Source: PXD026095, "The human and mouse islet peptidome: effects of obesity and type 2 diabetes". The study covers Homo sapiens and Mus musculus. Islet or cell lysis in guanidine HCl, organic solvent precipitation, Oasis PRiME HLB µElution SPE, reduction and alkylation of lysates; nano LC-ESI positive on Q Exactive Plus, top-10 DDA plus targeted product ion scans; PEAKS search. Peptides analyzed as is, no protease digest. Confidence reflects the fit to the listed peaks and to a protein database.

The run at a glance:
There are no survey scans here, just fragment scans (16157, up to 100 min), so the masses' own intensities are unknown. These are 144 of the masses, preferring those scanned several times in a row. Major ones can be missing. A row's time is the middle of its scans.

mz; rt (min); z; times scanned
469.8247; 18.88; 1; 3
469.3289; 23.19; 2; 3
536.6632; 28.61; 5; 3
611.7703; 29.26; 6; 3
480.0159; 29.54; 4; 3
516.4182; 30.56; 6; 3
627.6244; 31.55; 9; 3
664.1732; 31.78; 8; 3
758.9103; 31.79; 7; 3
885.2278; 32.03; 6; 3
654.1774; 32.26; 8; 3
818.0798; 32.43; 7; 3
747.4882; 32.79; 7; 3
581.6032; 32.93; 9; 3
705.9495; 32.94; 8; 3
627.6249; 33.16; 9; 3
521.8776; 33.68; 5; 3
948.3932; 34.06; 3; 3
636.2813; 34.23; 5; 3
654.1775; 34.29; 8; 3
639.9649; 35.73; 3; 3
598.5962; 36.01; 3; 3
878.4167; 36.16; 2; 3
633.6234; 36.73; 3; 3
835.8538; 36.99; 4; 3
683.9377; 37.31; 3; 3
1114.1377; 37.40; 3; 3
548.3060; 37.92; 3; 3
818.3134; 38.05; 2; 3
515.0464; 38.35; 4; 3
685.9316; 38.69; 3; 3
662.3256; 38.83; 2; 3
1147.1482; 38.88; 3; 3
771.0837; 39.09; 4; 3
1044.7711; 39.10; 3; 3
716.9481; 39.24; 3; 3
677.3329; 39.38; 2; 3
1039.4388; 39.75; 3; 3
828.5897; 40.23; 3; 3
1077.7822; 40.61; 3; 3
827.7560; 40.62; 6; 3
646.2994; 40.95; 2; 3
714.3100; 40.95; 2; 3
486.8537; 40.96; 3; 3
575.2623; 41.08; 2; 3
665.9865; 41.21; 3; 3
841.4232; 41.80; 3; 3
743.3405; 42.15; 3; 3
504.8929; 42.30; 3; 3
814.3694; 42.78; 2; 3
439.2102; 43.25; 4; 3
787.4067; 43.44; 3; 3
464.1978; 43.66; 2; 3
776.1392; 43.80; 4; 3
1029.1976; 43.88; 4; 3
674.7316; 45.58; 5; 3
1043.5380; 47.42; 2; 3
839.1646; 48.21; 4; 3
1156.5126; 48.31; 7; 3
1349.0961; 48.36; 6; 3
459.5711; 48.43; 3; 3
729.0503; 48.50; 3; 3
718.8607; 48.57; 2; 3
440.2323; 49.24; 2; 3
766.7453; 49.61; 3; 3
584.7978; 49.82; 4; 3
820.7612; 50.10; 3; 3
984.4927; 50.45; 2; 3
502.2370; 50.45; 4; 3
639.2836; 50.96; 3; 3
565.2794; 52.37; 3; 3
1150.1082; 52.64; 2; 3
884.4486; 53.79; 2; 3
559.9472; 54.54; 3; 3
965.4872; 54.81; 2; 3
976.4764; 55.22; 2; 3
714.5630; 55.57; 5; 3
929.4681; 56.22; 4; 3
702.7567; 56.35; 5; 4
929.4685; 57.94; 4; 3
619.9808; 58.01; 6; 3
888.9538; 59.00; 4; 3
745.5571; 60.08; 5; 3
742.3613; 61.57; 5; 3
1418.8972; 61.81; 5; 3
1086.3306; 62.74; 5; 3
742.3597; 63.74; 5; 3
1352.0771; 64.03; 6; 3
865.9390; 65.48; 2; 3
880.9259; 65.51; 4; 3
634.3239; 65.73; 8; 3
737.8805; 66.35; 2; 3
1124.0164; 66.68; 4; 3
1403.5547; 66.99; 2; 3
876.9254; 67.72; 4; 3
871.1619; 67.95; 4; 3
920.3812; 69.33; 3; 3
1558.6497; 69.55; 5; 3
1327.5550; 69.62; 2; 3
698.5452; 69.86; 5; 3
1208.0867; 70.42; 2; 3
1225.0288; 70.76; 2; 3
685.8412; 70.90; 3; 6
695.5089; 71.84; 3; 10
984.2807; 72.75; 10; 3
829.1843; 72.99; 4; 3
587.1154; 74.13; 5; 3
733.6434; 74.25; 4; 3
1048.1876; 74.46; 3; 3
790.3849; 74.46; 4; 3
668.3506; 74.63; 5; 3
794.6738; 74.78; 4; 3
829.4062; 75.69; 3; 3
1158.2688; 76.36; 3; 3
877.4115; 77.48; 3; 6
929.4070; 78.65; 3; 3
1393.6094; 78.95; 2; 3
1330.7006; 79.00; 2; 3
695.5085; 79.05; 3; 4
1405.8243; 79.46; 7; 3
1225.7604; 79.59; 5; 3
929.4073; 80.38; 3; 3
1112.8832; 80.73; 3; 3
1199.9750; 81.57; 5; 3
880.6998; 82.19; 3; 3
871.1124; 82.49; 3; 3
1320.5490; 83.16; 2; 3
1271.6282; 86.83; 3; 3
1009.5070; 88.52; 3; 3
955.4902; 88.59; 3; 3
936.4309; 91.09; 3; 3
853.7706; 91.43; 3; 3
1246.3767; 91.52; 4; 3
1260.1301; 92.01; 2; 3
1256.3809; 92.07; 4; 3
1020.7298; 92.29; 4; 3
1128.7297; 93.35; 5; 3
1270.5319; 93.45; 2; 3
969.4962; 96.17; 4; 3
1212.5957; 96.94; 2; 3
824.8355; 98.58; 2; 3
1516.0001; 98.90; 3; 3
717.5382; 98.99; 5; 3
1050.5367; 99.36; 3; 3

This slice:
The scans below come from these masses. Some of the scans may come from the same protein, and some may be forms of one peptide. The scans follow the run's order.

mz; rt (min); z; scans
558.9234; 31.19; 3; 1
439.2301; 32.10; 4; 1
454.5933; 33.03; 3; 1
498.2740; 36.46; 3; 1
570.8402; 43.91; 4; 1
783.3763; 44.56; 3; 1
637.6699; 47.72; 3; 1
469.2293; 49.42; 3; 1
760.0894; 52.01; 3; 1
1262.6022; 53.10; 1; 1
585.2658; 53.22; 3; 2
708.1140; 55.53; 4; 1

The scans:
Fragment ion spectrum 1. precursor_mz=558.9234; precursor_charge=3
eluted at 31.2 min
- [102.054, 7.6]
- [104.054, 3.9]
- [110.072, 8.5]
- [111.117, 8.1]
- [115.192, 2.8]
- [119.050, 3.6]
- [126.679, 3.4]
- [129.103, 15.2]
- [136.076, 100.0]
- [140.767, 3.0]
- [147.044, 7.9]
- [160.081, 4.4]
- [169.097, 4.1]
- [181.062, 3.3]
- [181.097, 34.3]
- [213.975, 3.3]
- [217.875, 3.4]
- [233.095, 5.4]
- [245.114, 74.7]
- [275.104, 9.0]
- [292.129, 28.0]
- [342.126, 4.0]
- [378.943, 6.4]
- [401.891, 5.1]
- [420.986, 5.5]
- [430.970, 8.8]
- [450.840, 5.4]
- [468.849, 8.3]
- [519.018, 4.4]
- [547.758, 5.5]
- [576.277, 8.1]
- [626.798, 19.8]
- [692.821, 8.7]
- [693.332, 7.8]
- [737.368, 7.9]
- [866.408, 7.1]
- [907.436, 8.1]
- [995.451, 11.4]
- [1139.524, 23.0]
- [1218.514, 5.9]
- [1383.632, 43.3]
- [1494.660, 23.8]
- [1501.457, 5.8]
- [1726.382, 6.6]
What each peak is:
245.114: y2 +PE
737.368: y7
866.408: y8 +E
547.758: y10²⁺ +VE
576.277: y11²⁺ +G
626.798: y12²⁺ +T
1383.632: y13 +M
292.129: b2 +YQ
1494.660: y14-NH3
275.104: b2-NH3
233.095: internal-MT
102.054: imm E
104.054: imm M
110.072: imm H
136.076: imm Y
Best candidate: YQMTGVEEGARAHPE, 99%

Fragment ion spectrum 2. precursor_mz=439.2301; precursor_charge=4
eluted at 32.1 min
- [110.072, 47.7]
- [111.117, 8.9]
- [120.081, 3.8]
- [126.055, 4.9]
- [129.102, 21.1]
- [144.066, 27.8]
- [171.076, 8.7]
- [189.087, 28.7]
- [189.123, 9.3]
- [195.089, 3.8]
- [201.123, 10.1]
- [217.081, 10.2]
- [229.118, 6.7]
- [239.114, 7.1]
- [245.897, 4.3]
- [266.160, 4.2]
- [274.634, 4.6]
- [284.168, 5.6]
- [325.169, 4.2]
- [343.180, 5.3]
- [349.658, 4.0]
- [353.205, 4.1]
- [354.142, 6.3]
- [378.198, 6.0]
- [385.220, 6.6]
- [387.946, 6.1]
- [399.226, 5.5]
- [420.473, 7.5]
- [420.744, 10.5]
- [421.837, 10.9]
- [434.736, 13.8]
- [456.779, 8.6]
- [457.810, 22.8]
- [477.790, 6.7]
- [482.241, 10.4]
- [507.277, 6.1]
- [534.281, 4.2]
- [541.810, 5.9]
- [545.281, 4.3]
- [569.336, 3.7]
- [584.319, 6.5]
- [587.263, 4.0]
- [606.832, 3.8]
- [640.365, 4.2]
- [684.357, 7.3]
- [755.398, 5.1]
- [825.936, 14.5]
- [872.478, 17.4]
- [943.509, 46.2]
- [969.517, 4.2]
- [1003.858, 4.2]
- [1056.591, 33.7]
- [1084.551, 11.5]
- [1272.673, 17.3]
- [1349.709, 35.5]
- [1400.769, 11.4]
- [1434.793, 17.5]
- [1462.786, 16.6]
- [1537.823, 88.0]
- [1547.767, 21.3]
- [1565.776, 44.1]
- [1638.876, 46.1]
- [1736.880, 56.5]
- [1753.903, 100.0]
What each peak is:
189.123: y2 +LG
872.478: y7
943.509: y8 +A
1056.591: y9 +I
1272.673: y11 +SE
1400.769: y12 +K
1537.823: y13 +H
1638.876: y14 +T
217.081: b2 +DT
354.142: b3 +H
482.241: b4 +K
349.658: b6²⁺ +SE
1565.776: b13
584.319: y10-H2O²⁺
1547.767: b13-H2O
189.087: a2
1753.903: p
201.123: internal-DL-CO
229.118: internal-DL
239.114: internal-TH
266.160: internal-HK
569.336: internal-HRFK
110.072: imm H
120.081: imm F
Best candidate: DTHKSEIAHRFKDLG, 99%

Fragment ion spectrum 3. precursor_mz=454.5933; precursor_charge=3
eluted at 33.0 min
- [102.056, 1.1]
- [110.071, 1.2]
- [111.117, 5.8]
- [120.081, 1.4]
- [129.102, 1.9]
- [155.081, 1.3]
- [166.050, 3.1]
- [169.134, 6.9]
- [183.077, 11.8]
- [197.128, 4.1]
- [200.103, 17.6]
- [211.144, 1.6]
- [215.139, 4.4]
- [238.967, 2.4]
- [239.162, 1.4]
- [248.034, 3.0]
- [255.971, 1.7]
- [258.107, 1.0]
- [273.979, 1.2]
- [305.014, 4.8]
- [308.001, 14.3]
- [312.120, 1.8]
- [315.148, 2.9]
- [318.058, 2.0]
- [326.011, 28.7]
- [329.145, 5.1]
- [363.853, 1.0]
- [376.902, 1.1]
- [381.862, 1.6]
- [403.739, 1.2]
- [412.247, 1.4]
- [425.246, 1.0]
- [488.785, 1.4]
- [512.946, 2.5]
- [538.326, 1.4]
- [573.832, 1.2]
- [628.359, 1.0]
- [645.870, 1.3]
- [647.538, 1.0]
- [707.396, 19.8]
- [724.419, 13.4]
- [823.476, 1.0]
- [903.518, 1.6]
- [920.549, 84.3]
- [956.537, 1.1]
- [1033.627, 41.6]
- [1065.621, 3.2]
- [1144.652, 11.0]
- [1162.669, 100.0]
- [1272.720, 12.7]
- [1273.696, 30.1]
What each peak is:
724.419: y7
823.476: y8 +V
412.247: y8²⁺
920.549: y9 +P
1033.627: y10 +L
1162.669: y11 +E
645.870: y12²⁺ +Q
200.103: b2 +AQ
329.145: b3 +E
707.396: y7-NH3
403.739: y8-NH3²⁺
903.518: y9-NH3
1144.652: y11-H2O
1272.720: y12-H2O
1273.696: y12-NH3
183.077: b2-NH3
312.120: b3-NH3
155.081: internal-PG
169.134: internal-PV-CO
197.128: internal-PV
211.144: internal-LP
258.107: internal-QE
538.326: internal-PGRAR
102.056: imm E
Best candidate: AQELPVPGRARAP, 99%

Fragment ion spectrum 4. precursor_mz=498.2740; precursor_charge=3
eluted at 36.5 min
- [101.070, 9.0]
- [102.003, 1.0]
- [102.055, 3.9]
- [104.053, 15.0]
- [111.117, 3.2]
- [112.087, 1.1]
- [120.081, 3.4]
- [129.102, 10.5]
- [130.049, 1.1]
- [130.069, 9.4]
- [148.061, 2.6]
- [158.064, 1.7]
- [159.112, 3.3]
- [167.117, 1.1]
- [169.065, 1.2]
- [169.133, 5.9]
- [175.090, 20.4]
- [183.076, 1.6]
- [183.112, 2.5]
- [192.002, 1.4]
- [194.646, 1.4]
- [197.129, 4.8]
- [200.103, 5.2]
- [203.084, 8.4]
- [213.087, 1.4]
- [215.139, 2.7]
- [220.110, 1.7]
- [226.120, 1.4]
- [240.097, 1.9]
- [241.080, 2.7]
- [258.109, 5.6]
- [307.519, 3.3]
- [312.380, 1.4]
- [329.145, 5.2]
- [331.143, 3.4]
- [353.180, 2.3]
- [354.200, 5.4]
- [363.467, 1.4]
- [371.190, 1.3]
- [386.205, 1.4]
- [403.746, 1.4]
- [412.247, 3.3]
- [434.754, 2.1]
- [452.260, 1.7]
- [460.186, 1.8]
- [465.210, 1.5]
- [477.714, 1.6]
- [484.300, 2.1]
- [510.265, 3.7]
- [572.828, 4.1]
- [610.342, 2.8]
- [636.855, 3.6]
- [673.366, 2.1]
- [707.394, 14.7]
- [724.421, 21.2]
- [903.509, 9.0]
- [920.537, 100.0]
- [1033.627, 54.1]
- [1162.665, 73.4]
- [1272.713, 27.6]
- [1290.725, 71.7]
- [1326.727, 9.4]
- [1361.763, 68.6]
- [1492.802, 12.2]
Against scan 3, this peptide measures about 131.04 Da heavier. Shared peaks include that scan's y7, y8²⁺, y9, y10 and y11. Shifted by that mass: scan 3's b2 to 331.143 (b3 here), b3 to 460.186 (b4 here).
What each peak is:
724.421: y7
412.247: y8²⁺ +V
920.537: y9 +P
1033.627: y10 +L
1162.665: y11 +E
1290.725: y12 +Q
1361.763: y13 +A
203.084: b2 +MA
331.143: b3 +Q
460.186: b4 +E
610.342: y6-NH3
707.394: y7-NH3
354.200: y7-NH3²⁺
903.509: y9-NH3
452.260: y9-NH3²⁺
572.828: y11-H2O²⁺
1272.713: y12-H2O
636.855: y12-H2O²⁺
175.090: a2
1492.802: p
169.133: internal-PV-CO
197.129: internal-PV
200.103: internal-AQ
240.097: internal-QE-H2O
258.109: internal-QE
329.145: internal-AQE
353.180: internal-QEL-H2O
371.190: internal-QEL
101.070: imm Q
102.055: imm E
104.053: imm M
112.087: imm R-NH3
Best candidate: MAQELPVPGRARAP, 99%

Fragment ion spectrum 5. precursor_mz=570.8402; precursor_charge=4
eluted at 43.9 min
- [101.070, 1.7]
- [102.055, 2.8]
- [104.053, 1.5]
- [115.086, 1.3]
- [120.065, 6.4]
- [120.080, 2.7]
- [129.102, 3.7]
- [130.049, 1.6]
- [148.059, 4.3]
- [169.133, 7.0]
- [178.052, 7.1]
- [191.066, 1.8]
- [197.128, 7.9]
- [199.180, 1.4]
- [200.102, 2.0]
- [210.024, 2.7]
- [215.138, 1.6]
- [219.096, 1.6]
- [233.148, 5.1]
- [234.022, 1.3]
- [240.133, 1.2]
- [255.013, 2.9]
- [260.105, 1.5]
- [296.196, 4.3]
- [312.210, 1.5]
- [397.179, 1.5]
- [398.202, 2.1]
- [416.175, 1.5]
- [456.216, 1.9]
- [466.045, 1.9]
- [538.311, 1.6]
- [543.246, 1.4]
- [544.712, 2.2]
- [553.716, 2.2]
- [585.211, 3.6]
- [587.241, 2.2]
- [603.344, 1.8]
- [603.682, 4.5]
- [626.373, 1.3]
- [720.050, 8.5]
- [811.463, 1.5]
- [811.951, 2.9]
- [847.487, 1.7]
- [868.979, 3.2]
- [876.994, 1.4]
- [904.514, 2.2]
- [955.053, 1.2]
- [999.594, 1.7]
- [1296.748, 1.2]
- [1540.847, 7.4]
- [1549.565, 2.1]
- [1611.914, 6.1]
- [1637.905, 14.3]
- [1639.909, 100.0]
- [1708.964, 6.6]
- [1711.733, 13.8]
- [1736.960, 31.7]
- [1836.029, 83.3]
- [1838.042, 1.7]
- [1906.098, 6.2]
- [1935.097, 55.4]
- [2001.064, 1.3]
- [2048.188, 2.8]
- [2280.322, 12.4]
What each peak is:
120.065: y1 +T
233.148: y2 +I
260.105: b2 +MQ
999.594: b8
1540.847: b14
1639.909: b15 +V
1736.960: b16 +P
868.979: b16²⁺
1836.029: b17 +V
1935.097: b18 +V
2048.188: b19 +L
102.055: y1-H2O
215.138: y2-H2O
811.951: b15-NH3²⁺
1611.914: a15
1708.964: a16
2280.322: p
169.133: internal-VP-CO
197.128: internal-VP
296.196: internal-VPV
398.202: internal-KDPG
101.070: imm Q
104.053: imm M
Best candidate: MQEKKKLIKDPGSGVPVVLIT, 90%

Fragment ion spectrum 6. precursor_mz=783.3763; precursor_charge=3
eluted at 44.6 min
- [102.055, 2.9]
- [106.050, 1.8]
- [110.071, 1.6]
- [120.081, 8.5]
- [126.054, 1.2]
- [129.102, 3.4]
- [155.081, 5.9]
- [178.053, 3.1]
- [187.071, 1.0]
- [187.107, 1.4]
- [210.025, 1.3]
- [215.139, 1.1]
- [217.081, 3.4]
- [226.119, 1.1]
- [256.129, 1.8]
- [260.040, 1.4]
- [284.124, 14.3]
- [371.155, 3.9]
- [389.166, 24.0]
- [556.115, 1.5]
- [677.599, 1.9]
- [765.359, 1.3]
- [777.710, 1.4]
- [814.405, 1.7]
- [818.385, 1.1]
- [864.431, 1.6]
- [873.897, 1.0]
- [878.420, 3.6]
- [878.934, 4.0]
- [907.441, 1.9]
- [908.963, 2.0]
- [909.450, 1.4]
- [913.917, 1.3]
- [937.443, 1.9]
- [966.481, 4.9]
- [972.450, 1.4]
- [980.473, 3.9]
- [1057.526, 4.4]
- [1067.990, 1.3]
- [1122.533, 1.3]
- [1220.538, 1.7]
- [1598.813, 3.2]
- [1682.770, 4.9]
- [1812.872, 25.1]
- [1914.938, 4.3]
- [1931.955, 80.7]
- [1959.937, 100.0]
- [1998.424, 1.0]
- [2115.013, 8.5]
What each peak is:
106.050: y1 +S
389.166: b4
878.420: b17²⁺
1812.872: b18 +G
1959.937: b19 +F
980.473: b19²⁺
1057.526: b21²⁺ +PG
217.081: y2-H2O
284.124: b3-H2O
371.155: b4-H2O
187.107: a2
1931.955: a19
777.710: p-NH3³⁺
155.081: internal-GP
187.071: internal-EG
102.055: imm E
120.081: imm F
878.934: b17²⁺ M+1
Best candidate: DVSSNRPSSRIGPSSVEGFPGES, 90%

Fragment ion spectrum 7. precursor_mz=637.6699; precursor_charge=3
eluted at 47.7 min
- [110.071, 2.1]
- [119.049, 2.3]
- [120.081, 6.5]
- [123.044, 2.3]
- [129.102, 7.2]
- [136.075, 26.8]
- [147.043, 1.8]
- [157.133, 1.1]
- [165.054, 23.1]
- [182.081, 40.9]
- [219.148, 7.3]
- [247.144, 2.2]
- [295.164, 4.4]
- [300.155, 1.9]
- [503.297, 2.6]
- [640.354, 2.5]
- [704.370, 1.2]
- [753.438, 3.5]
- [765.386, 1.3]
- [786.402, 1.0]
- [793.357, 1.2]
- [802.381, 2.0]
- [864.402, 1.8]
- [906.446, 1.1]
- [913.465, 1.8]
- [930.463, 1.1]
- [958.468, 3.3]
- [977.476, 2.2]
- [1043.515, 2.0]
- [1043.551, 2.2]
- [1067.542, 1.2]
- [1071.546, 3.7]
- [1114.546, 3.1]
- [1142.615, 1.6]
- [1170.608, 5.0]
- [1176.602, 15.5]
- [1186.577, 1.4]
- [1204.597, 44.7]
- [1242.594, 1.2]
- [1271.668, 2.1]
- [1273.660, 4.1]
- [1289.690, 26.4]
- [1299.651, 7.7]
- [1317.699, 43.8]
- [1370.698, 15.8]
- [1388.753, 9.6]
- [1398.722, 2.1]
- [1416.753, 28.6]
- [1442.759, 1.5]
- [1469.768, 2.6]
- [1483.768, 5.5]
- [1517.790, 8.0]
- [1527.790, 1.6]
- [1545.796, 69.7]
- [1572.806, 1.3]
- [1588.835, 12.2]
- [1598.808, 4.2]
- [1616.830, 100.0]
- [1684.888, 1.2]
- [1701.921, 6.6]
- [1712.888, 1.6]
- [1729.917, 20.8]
What each peak is:
182.081: y1 +Y
295.164: y2 +L
247.144: b2 +FV
503.297: b4 +KQ
640.354: b5 +H
753.438: b6 +L
913.465: b7 +C[+57.0215]
1067.542: b9 +GP
1204.597: b10 +H
1416.753: b12 +LV
1545.796: b13 +E
1616.830: b14 +A
1729.917: b15 +L
1527.790: b13-H2O
1598.808: b14-H2O
1712.888: b15-NH3
219.148: a2
1176.602: a10
1388.753: a12
1517.790: a13
1588.835: a14
1701.921: a15
300.155: internal-VEA
110.071: imm H
120.081: imm F
136.075: imm Y
Best candidate: FVKQHLC[+57.0215]GPHLVEALY, 99%

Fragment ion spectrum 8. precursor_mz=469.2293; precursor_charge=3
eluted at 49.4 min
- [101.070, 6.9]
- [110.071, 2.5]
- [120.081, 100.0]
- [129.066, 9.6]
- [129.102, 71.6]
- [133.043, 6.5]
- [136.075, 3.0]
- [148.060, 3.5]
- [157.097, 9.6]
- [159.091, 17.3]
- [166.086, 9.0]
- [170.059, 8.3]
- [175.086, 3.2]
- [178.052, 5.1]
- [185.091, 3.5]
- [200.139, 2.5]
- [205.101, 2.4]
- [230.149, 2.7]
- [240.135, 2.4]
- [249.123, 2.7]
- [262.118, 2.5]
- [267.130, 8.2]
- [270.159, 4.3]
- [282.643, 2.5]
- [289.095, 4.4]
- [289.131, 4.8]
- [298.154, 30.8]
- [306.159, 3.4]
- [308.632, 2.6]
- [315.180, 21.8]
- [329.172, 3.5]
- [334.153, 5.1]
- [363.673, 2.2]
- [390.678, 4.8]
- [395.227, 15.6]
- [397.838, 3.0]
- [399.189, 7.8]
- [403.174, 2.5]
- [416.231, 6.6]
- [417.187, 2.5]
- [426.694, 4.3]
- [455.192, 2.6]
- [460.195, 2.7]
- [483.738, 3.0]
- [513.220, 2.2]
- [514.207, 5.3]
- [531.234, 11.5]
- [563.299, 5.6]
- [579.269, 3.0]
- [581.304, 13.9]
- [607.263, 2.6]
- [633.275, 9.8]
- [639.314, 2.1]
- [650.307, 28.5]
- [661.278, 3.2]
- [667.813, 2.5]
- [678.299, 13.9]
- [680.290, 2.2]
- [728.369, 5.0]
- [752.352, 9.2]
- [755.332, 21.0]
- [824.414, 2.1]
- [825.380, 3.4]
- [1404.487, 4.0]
What each peak is:
166.086: y1 +F
267.130: y2 +T
395.227: y3 +K
581.304: y4 +W
728.369: y5 +F
639.314: y9²⁺
667.813: y10²⁺ +G
129.066: b2 +AG
289.095: b3 +C[+57.0215]
417.187: b4 +K
531.234: b5 +N
678.299: b6 +F
825.380: b7 +F
249.123: y2-H2O
563.299: y4-H2O
282.643: y4-NH3²⁺
399.189: b4-H2O
513.220: b5-H2O
514.207: b5-NH3
661.278: b6-NH3
101.070: a2
650.307: a6
230.149: internal-KT
262.118: internal-NF
289.131: internal-C[+57.0215]K
306.159: internal-FW-CO
315.180: internal-WK
334.153: internal-FW
403.174: internal-C[+57.0215]KN
416.231: internal-WKT
460.195: internal-GC[+57.0215]KN
120.081: imm F
133.043: imm C(cam)
159.091: imm W
Best candidate: AGC[+57.0215]KNFFWKTF, 99%

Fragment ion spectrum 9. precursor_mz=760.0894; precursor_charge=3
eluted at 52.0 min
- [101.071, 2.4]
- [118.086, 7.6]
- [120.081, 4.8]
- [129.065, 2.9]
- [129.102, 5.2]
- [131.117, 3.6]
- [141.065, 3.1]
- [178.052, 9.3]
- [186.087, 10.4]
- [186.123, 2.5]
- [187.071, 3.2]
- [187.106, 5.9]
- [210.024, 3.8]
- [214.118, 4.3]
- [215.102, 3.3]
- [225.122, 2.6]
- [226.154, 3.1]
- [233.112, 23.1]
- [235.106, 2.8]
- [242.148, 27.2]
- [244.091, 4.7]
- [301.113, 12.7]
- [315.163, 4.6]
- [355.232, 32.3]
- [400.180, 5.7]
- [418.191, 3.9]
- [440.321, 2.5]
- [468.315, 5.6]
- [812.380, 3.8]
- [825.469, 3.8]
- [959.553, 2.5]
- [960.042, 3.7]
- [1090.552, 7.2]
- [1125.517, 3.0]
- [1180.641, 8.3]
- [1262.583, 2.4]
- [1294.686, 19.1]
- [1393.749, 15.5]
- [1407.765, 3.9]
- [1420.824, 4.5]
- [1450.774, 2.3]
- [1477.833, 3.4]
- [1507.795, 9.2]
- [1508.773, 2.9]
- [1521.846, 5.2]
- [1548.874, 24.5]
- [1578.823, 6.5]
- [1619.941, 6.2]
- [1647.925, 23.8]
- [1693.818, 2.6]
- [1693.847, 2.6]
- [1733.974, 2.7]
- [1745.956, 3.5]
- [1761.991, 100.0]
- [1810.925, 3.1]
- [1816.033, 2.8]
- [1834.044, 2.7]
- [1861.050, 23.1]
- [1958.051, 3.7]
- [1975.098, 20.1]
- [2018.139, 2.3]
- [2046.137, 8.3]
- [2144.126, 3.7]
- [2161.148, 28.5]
What each peak is:
118.086: y1 +V
233.112: y2 +D
418.191: y5 +GGA
1810.925: y19
242.148: b2 +LQ
355.232: b3 +L
468.315: b4 +L
1420.824: b13
1477.833: b14 +G
1548.874: b15 +A
1647.925: b16 +V
1761.991: b17 +N
1861.050: b18 +V
959.553: b19²⁺ +G
1975.098: b20 +G
2046.137: b21 +A
2161.148: b22 +D
215.102: y2-H2O
400.180: y5-H2O
225.122: b2-NH3
1958.051: b20-NH3
2144.126: b22-NH3
440.321: a4
1619.941: a16
1733.974: a17
2018.139: a21
129.065: internal-GA
186.087: internal-GGA
186.123: internal-KG
187.071: internal-EG
214.118: internal-VN
226.154: internal-PK
244.091: internal-GAD
301.113: internal-GGAD
101.071: imm Q
960.042: b19²⁺ M+1
Best candidate: LQLLPKGTGRNLEGAVNVGGADV, 99%

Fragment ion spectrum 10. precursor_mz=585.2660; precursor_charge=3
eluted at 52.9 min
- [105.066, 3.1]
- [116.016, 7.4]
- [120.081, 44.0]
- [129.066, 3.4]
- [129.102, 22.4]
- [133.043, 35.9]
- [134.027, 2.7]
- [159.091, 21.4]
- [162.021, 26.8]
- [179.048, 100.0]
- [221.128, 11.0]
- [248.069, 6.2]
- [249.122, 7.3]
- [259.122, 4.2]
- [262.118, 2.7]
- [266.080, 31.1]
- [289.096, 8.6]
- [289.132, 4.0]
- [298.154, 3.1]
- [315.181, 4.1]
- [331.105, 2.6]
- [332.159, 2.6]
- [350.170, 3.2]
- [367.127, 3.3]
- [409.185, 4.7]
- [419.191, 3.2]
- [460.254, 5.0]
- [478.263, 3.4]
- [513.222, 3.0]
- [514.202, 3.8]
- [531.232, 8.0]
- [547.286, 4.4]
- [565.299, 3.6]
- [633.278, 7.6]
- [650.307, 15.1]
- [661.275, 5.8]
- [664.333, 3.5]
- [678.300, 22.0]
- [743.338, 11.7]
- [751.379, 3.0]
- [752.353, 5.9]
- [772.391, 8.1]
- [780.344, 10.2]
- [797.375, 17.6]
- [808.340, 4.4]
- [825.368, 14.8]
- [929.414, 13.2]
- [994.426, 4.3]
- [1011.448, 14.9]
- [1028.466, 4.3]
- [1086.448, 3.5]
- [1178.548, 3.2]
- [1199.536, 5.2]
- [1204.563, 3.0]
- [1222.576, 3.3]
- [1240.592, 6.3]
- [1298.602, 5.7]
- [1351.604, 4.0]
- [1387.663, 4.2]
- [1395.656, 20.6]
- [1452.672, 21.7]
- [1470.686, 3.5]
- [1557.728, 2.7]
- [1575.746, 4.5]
Compared with scan 8, this peptide measures about 348.11 Da heavier. Recurring here: that scan's b2, b3, b5, b6 and b7. Moved by the same mass: that scan's y3 to 743.338 (y6 here), y4 to 929.414 (y7 here).
What each peak is:
179.048: y1 +C[+57.0215]
266.080: y2 +S
367.127: y3 +T
743.338: y6 +KTF
929.414: y7 +W
129.066: b2 +AG
289.096: b3 +C[+57.0215]
531.232: b5 +KN
678.300: b6 +F
825.368: b7 +F
1011.448: b8 +W
1240.592: b10 +KT
1387.663: b11 +F
1575.746: b13 +TS
248.069: y2-H2O
513.222: b5-H2O
661.275: b6-NH3
808.340: b7-NH3
994.426: b8-NH3
1222.576: b10-H2O
1470.686: b12-H2O
1557.728: b13-H2O
650.307: a6
797.375: a7
221.128: internal-TF-CO
249.122: internal-TF
262.118: internal-NF
289.132: internal-C[+57.0215]K
315.181: internal-WK
332.159: internal-TFT-H2O
350.170: internal-TFT
409.185: internal-NFF
478.263: internal-KTFT
120.081: imm F
133.043: imm C(cam)
159.091: imm W
Best candidate: AGC[+57.0215]KNFFWKTFTSC[+57.0215], 99%

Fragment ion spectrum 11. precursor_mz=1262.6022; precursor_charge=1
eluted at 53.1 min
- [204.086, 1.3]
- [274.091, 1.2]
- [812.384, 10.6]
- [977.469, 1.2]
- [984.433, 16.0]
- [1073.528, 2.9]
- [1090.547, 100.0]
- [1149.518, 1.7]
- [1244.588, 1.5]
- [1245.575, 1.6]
What each peak is:
977.469: y9
1090.547: b10
1244.588: p-H2O
1245.575: p-NH3
Best candidate: DGLSLPYGWTPG, 60%

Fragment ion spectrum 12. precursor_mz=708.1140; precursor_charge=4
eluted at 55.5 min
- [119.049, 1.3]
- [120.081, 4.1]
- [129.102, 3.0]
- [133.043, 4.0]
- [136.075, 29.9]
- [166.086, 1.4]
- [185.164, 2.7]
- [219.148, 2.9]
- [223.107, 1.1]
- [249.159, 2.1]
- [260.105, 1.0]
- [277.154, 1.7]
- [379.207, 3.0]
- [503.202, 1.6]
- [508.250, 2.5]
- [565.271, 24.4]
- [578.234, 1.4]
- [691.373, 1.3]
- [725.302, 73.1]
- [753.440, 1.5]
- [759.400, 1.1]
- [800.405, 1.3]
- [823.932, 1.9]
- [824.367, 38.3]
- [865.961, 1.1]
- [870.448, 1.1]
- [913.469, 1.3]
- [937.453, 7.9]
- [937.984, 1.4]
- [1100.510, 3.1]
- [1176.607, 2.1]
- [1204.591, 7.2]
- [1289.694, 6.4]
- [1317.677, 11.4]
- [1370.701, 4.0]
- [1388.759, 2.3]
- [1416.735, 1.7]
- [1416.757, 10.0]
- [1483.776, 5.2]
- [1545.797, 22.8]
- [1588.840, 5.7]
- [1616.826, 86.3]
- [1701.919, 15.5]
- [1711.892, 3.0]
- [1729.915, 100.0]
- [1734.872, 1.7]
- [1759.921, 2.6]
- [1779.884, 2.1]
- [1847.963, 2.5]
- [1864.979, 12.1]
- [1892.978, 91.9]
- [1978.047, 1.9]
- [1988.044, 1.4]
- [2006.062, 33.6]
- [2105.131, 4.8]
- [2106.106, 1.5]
Compared with scan 7, the neutral mass is about 918.44 Da heavier. Recurring here: scan 7's b6, b7, b10, b12, b13, b14 and b15. Moved by the same mass: that scan's y1 to 1100.510 (y9 here).
What each peak is:
166.086: y1 +F
223.107: y2 +G
379.207: y3 +R
508.250: y4 +E
565.271: y5 +G
725.302: y6 +C[+57.0215]
824.367: y7 +V
937.453: y8 +L
1100.510: y9 +Y
753.440: b6
913.469: b7 +C[+57.0215]
1204.591: b10 +GPH
1317.677: b11 +L
1416.757: b12 +V
1545.797: b13 +E
1616.826: b14 +A
1729.915: b15 +L
1892.978: b16 +Y
2006.062: b17 +L
2105.131: b18 +V
800.405: b14-NH3²⁺
1711.892: b15-H2O
937.984: b16-H2O²⁺
1988.044: b17-H2O
219.148: a2
1176.607: a10
1289.694: a11
1388.759: a12
1588.840: a14
1701.919: a15
1864.979: a16
1978.047: a17
249.159: internal-LY-CO
260.105: internal-VC[+57.0215]
277.154: internal-LY
503.202: internal-C[+57.0215]GER
120.081: imm F
133.043: imm C(cam)
136.075: imm Y
2106.106: b18 M+1
Best candidate: FVKQHLC[+57.0215]GPHLVEALYLVC[+57.0215]GERGF, 99%

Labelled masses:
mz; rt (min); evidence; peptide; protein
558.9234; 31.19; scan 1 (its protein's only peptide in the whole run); YQMTGVEEGARAHPE; Adam10 (rests on one peptide)
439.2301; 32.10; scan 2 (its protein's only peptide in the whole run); DTHKSEIAHRFKDLG; ALB of Bos taurus, a contaminant (rests on one peptide)
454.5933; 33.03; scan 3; AQELPVPGRARAP; Ptprn
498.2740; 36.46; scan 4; MAQELPVPGRARAP; Ptprn
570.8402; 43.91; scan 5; MQEKKKLIKDPGSGVPVVLIT; Pam
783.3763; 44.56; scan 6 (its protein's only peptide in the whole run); DVSSNRPSSRIGPSSVEGFPGES; Fam151a (rests on one peptide)
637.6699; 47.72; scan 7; FVKQHLC[+57.0215]GPHLVEALY; Ins1
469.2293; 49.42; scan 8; AGC[+57.0215]KNFFWKTF; Sst
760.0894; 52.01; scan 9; LQLLPKGTGRNLEGAVNVGGADV; Ptprn
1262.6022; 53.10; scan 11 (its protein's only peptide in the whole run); DGLSLPYGWTPG (uncertain); Lpo, if the peptide is right (rests on one peptide)
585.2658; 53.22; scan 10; AGC[+57.0215]KNFFWKTFTSC[+57.0215]; Sst
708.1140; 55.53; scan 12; FVKQHLC[+57.0215]GPHLVEALYLVC[+57.0215]GERGF; Ins1

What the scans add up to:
- Scans 3, 4 and 9: 3 peptides of Receptor-type tyrosine-protein phosphatase-like N (Ptprn, Q60673, Mus musculus). These scans cover residues 281-294 and 363-385 of its 979 residues.
- Scans 7 and 12: 2 peptides of Insulin-1 (Ins1, P01325, Mus musculus). These scans cover residues 25-48 of its 108 residues.
- Scans 8 and 10: 2 peptides of Somatostatin (Sst, P60041, Mus musculus). These scans cover residues 103-116 of its 116 residues.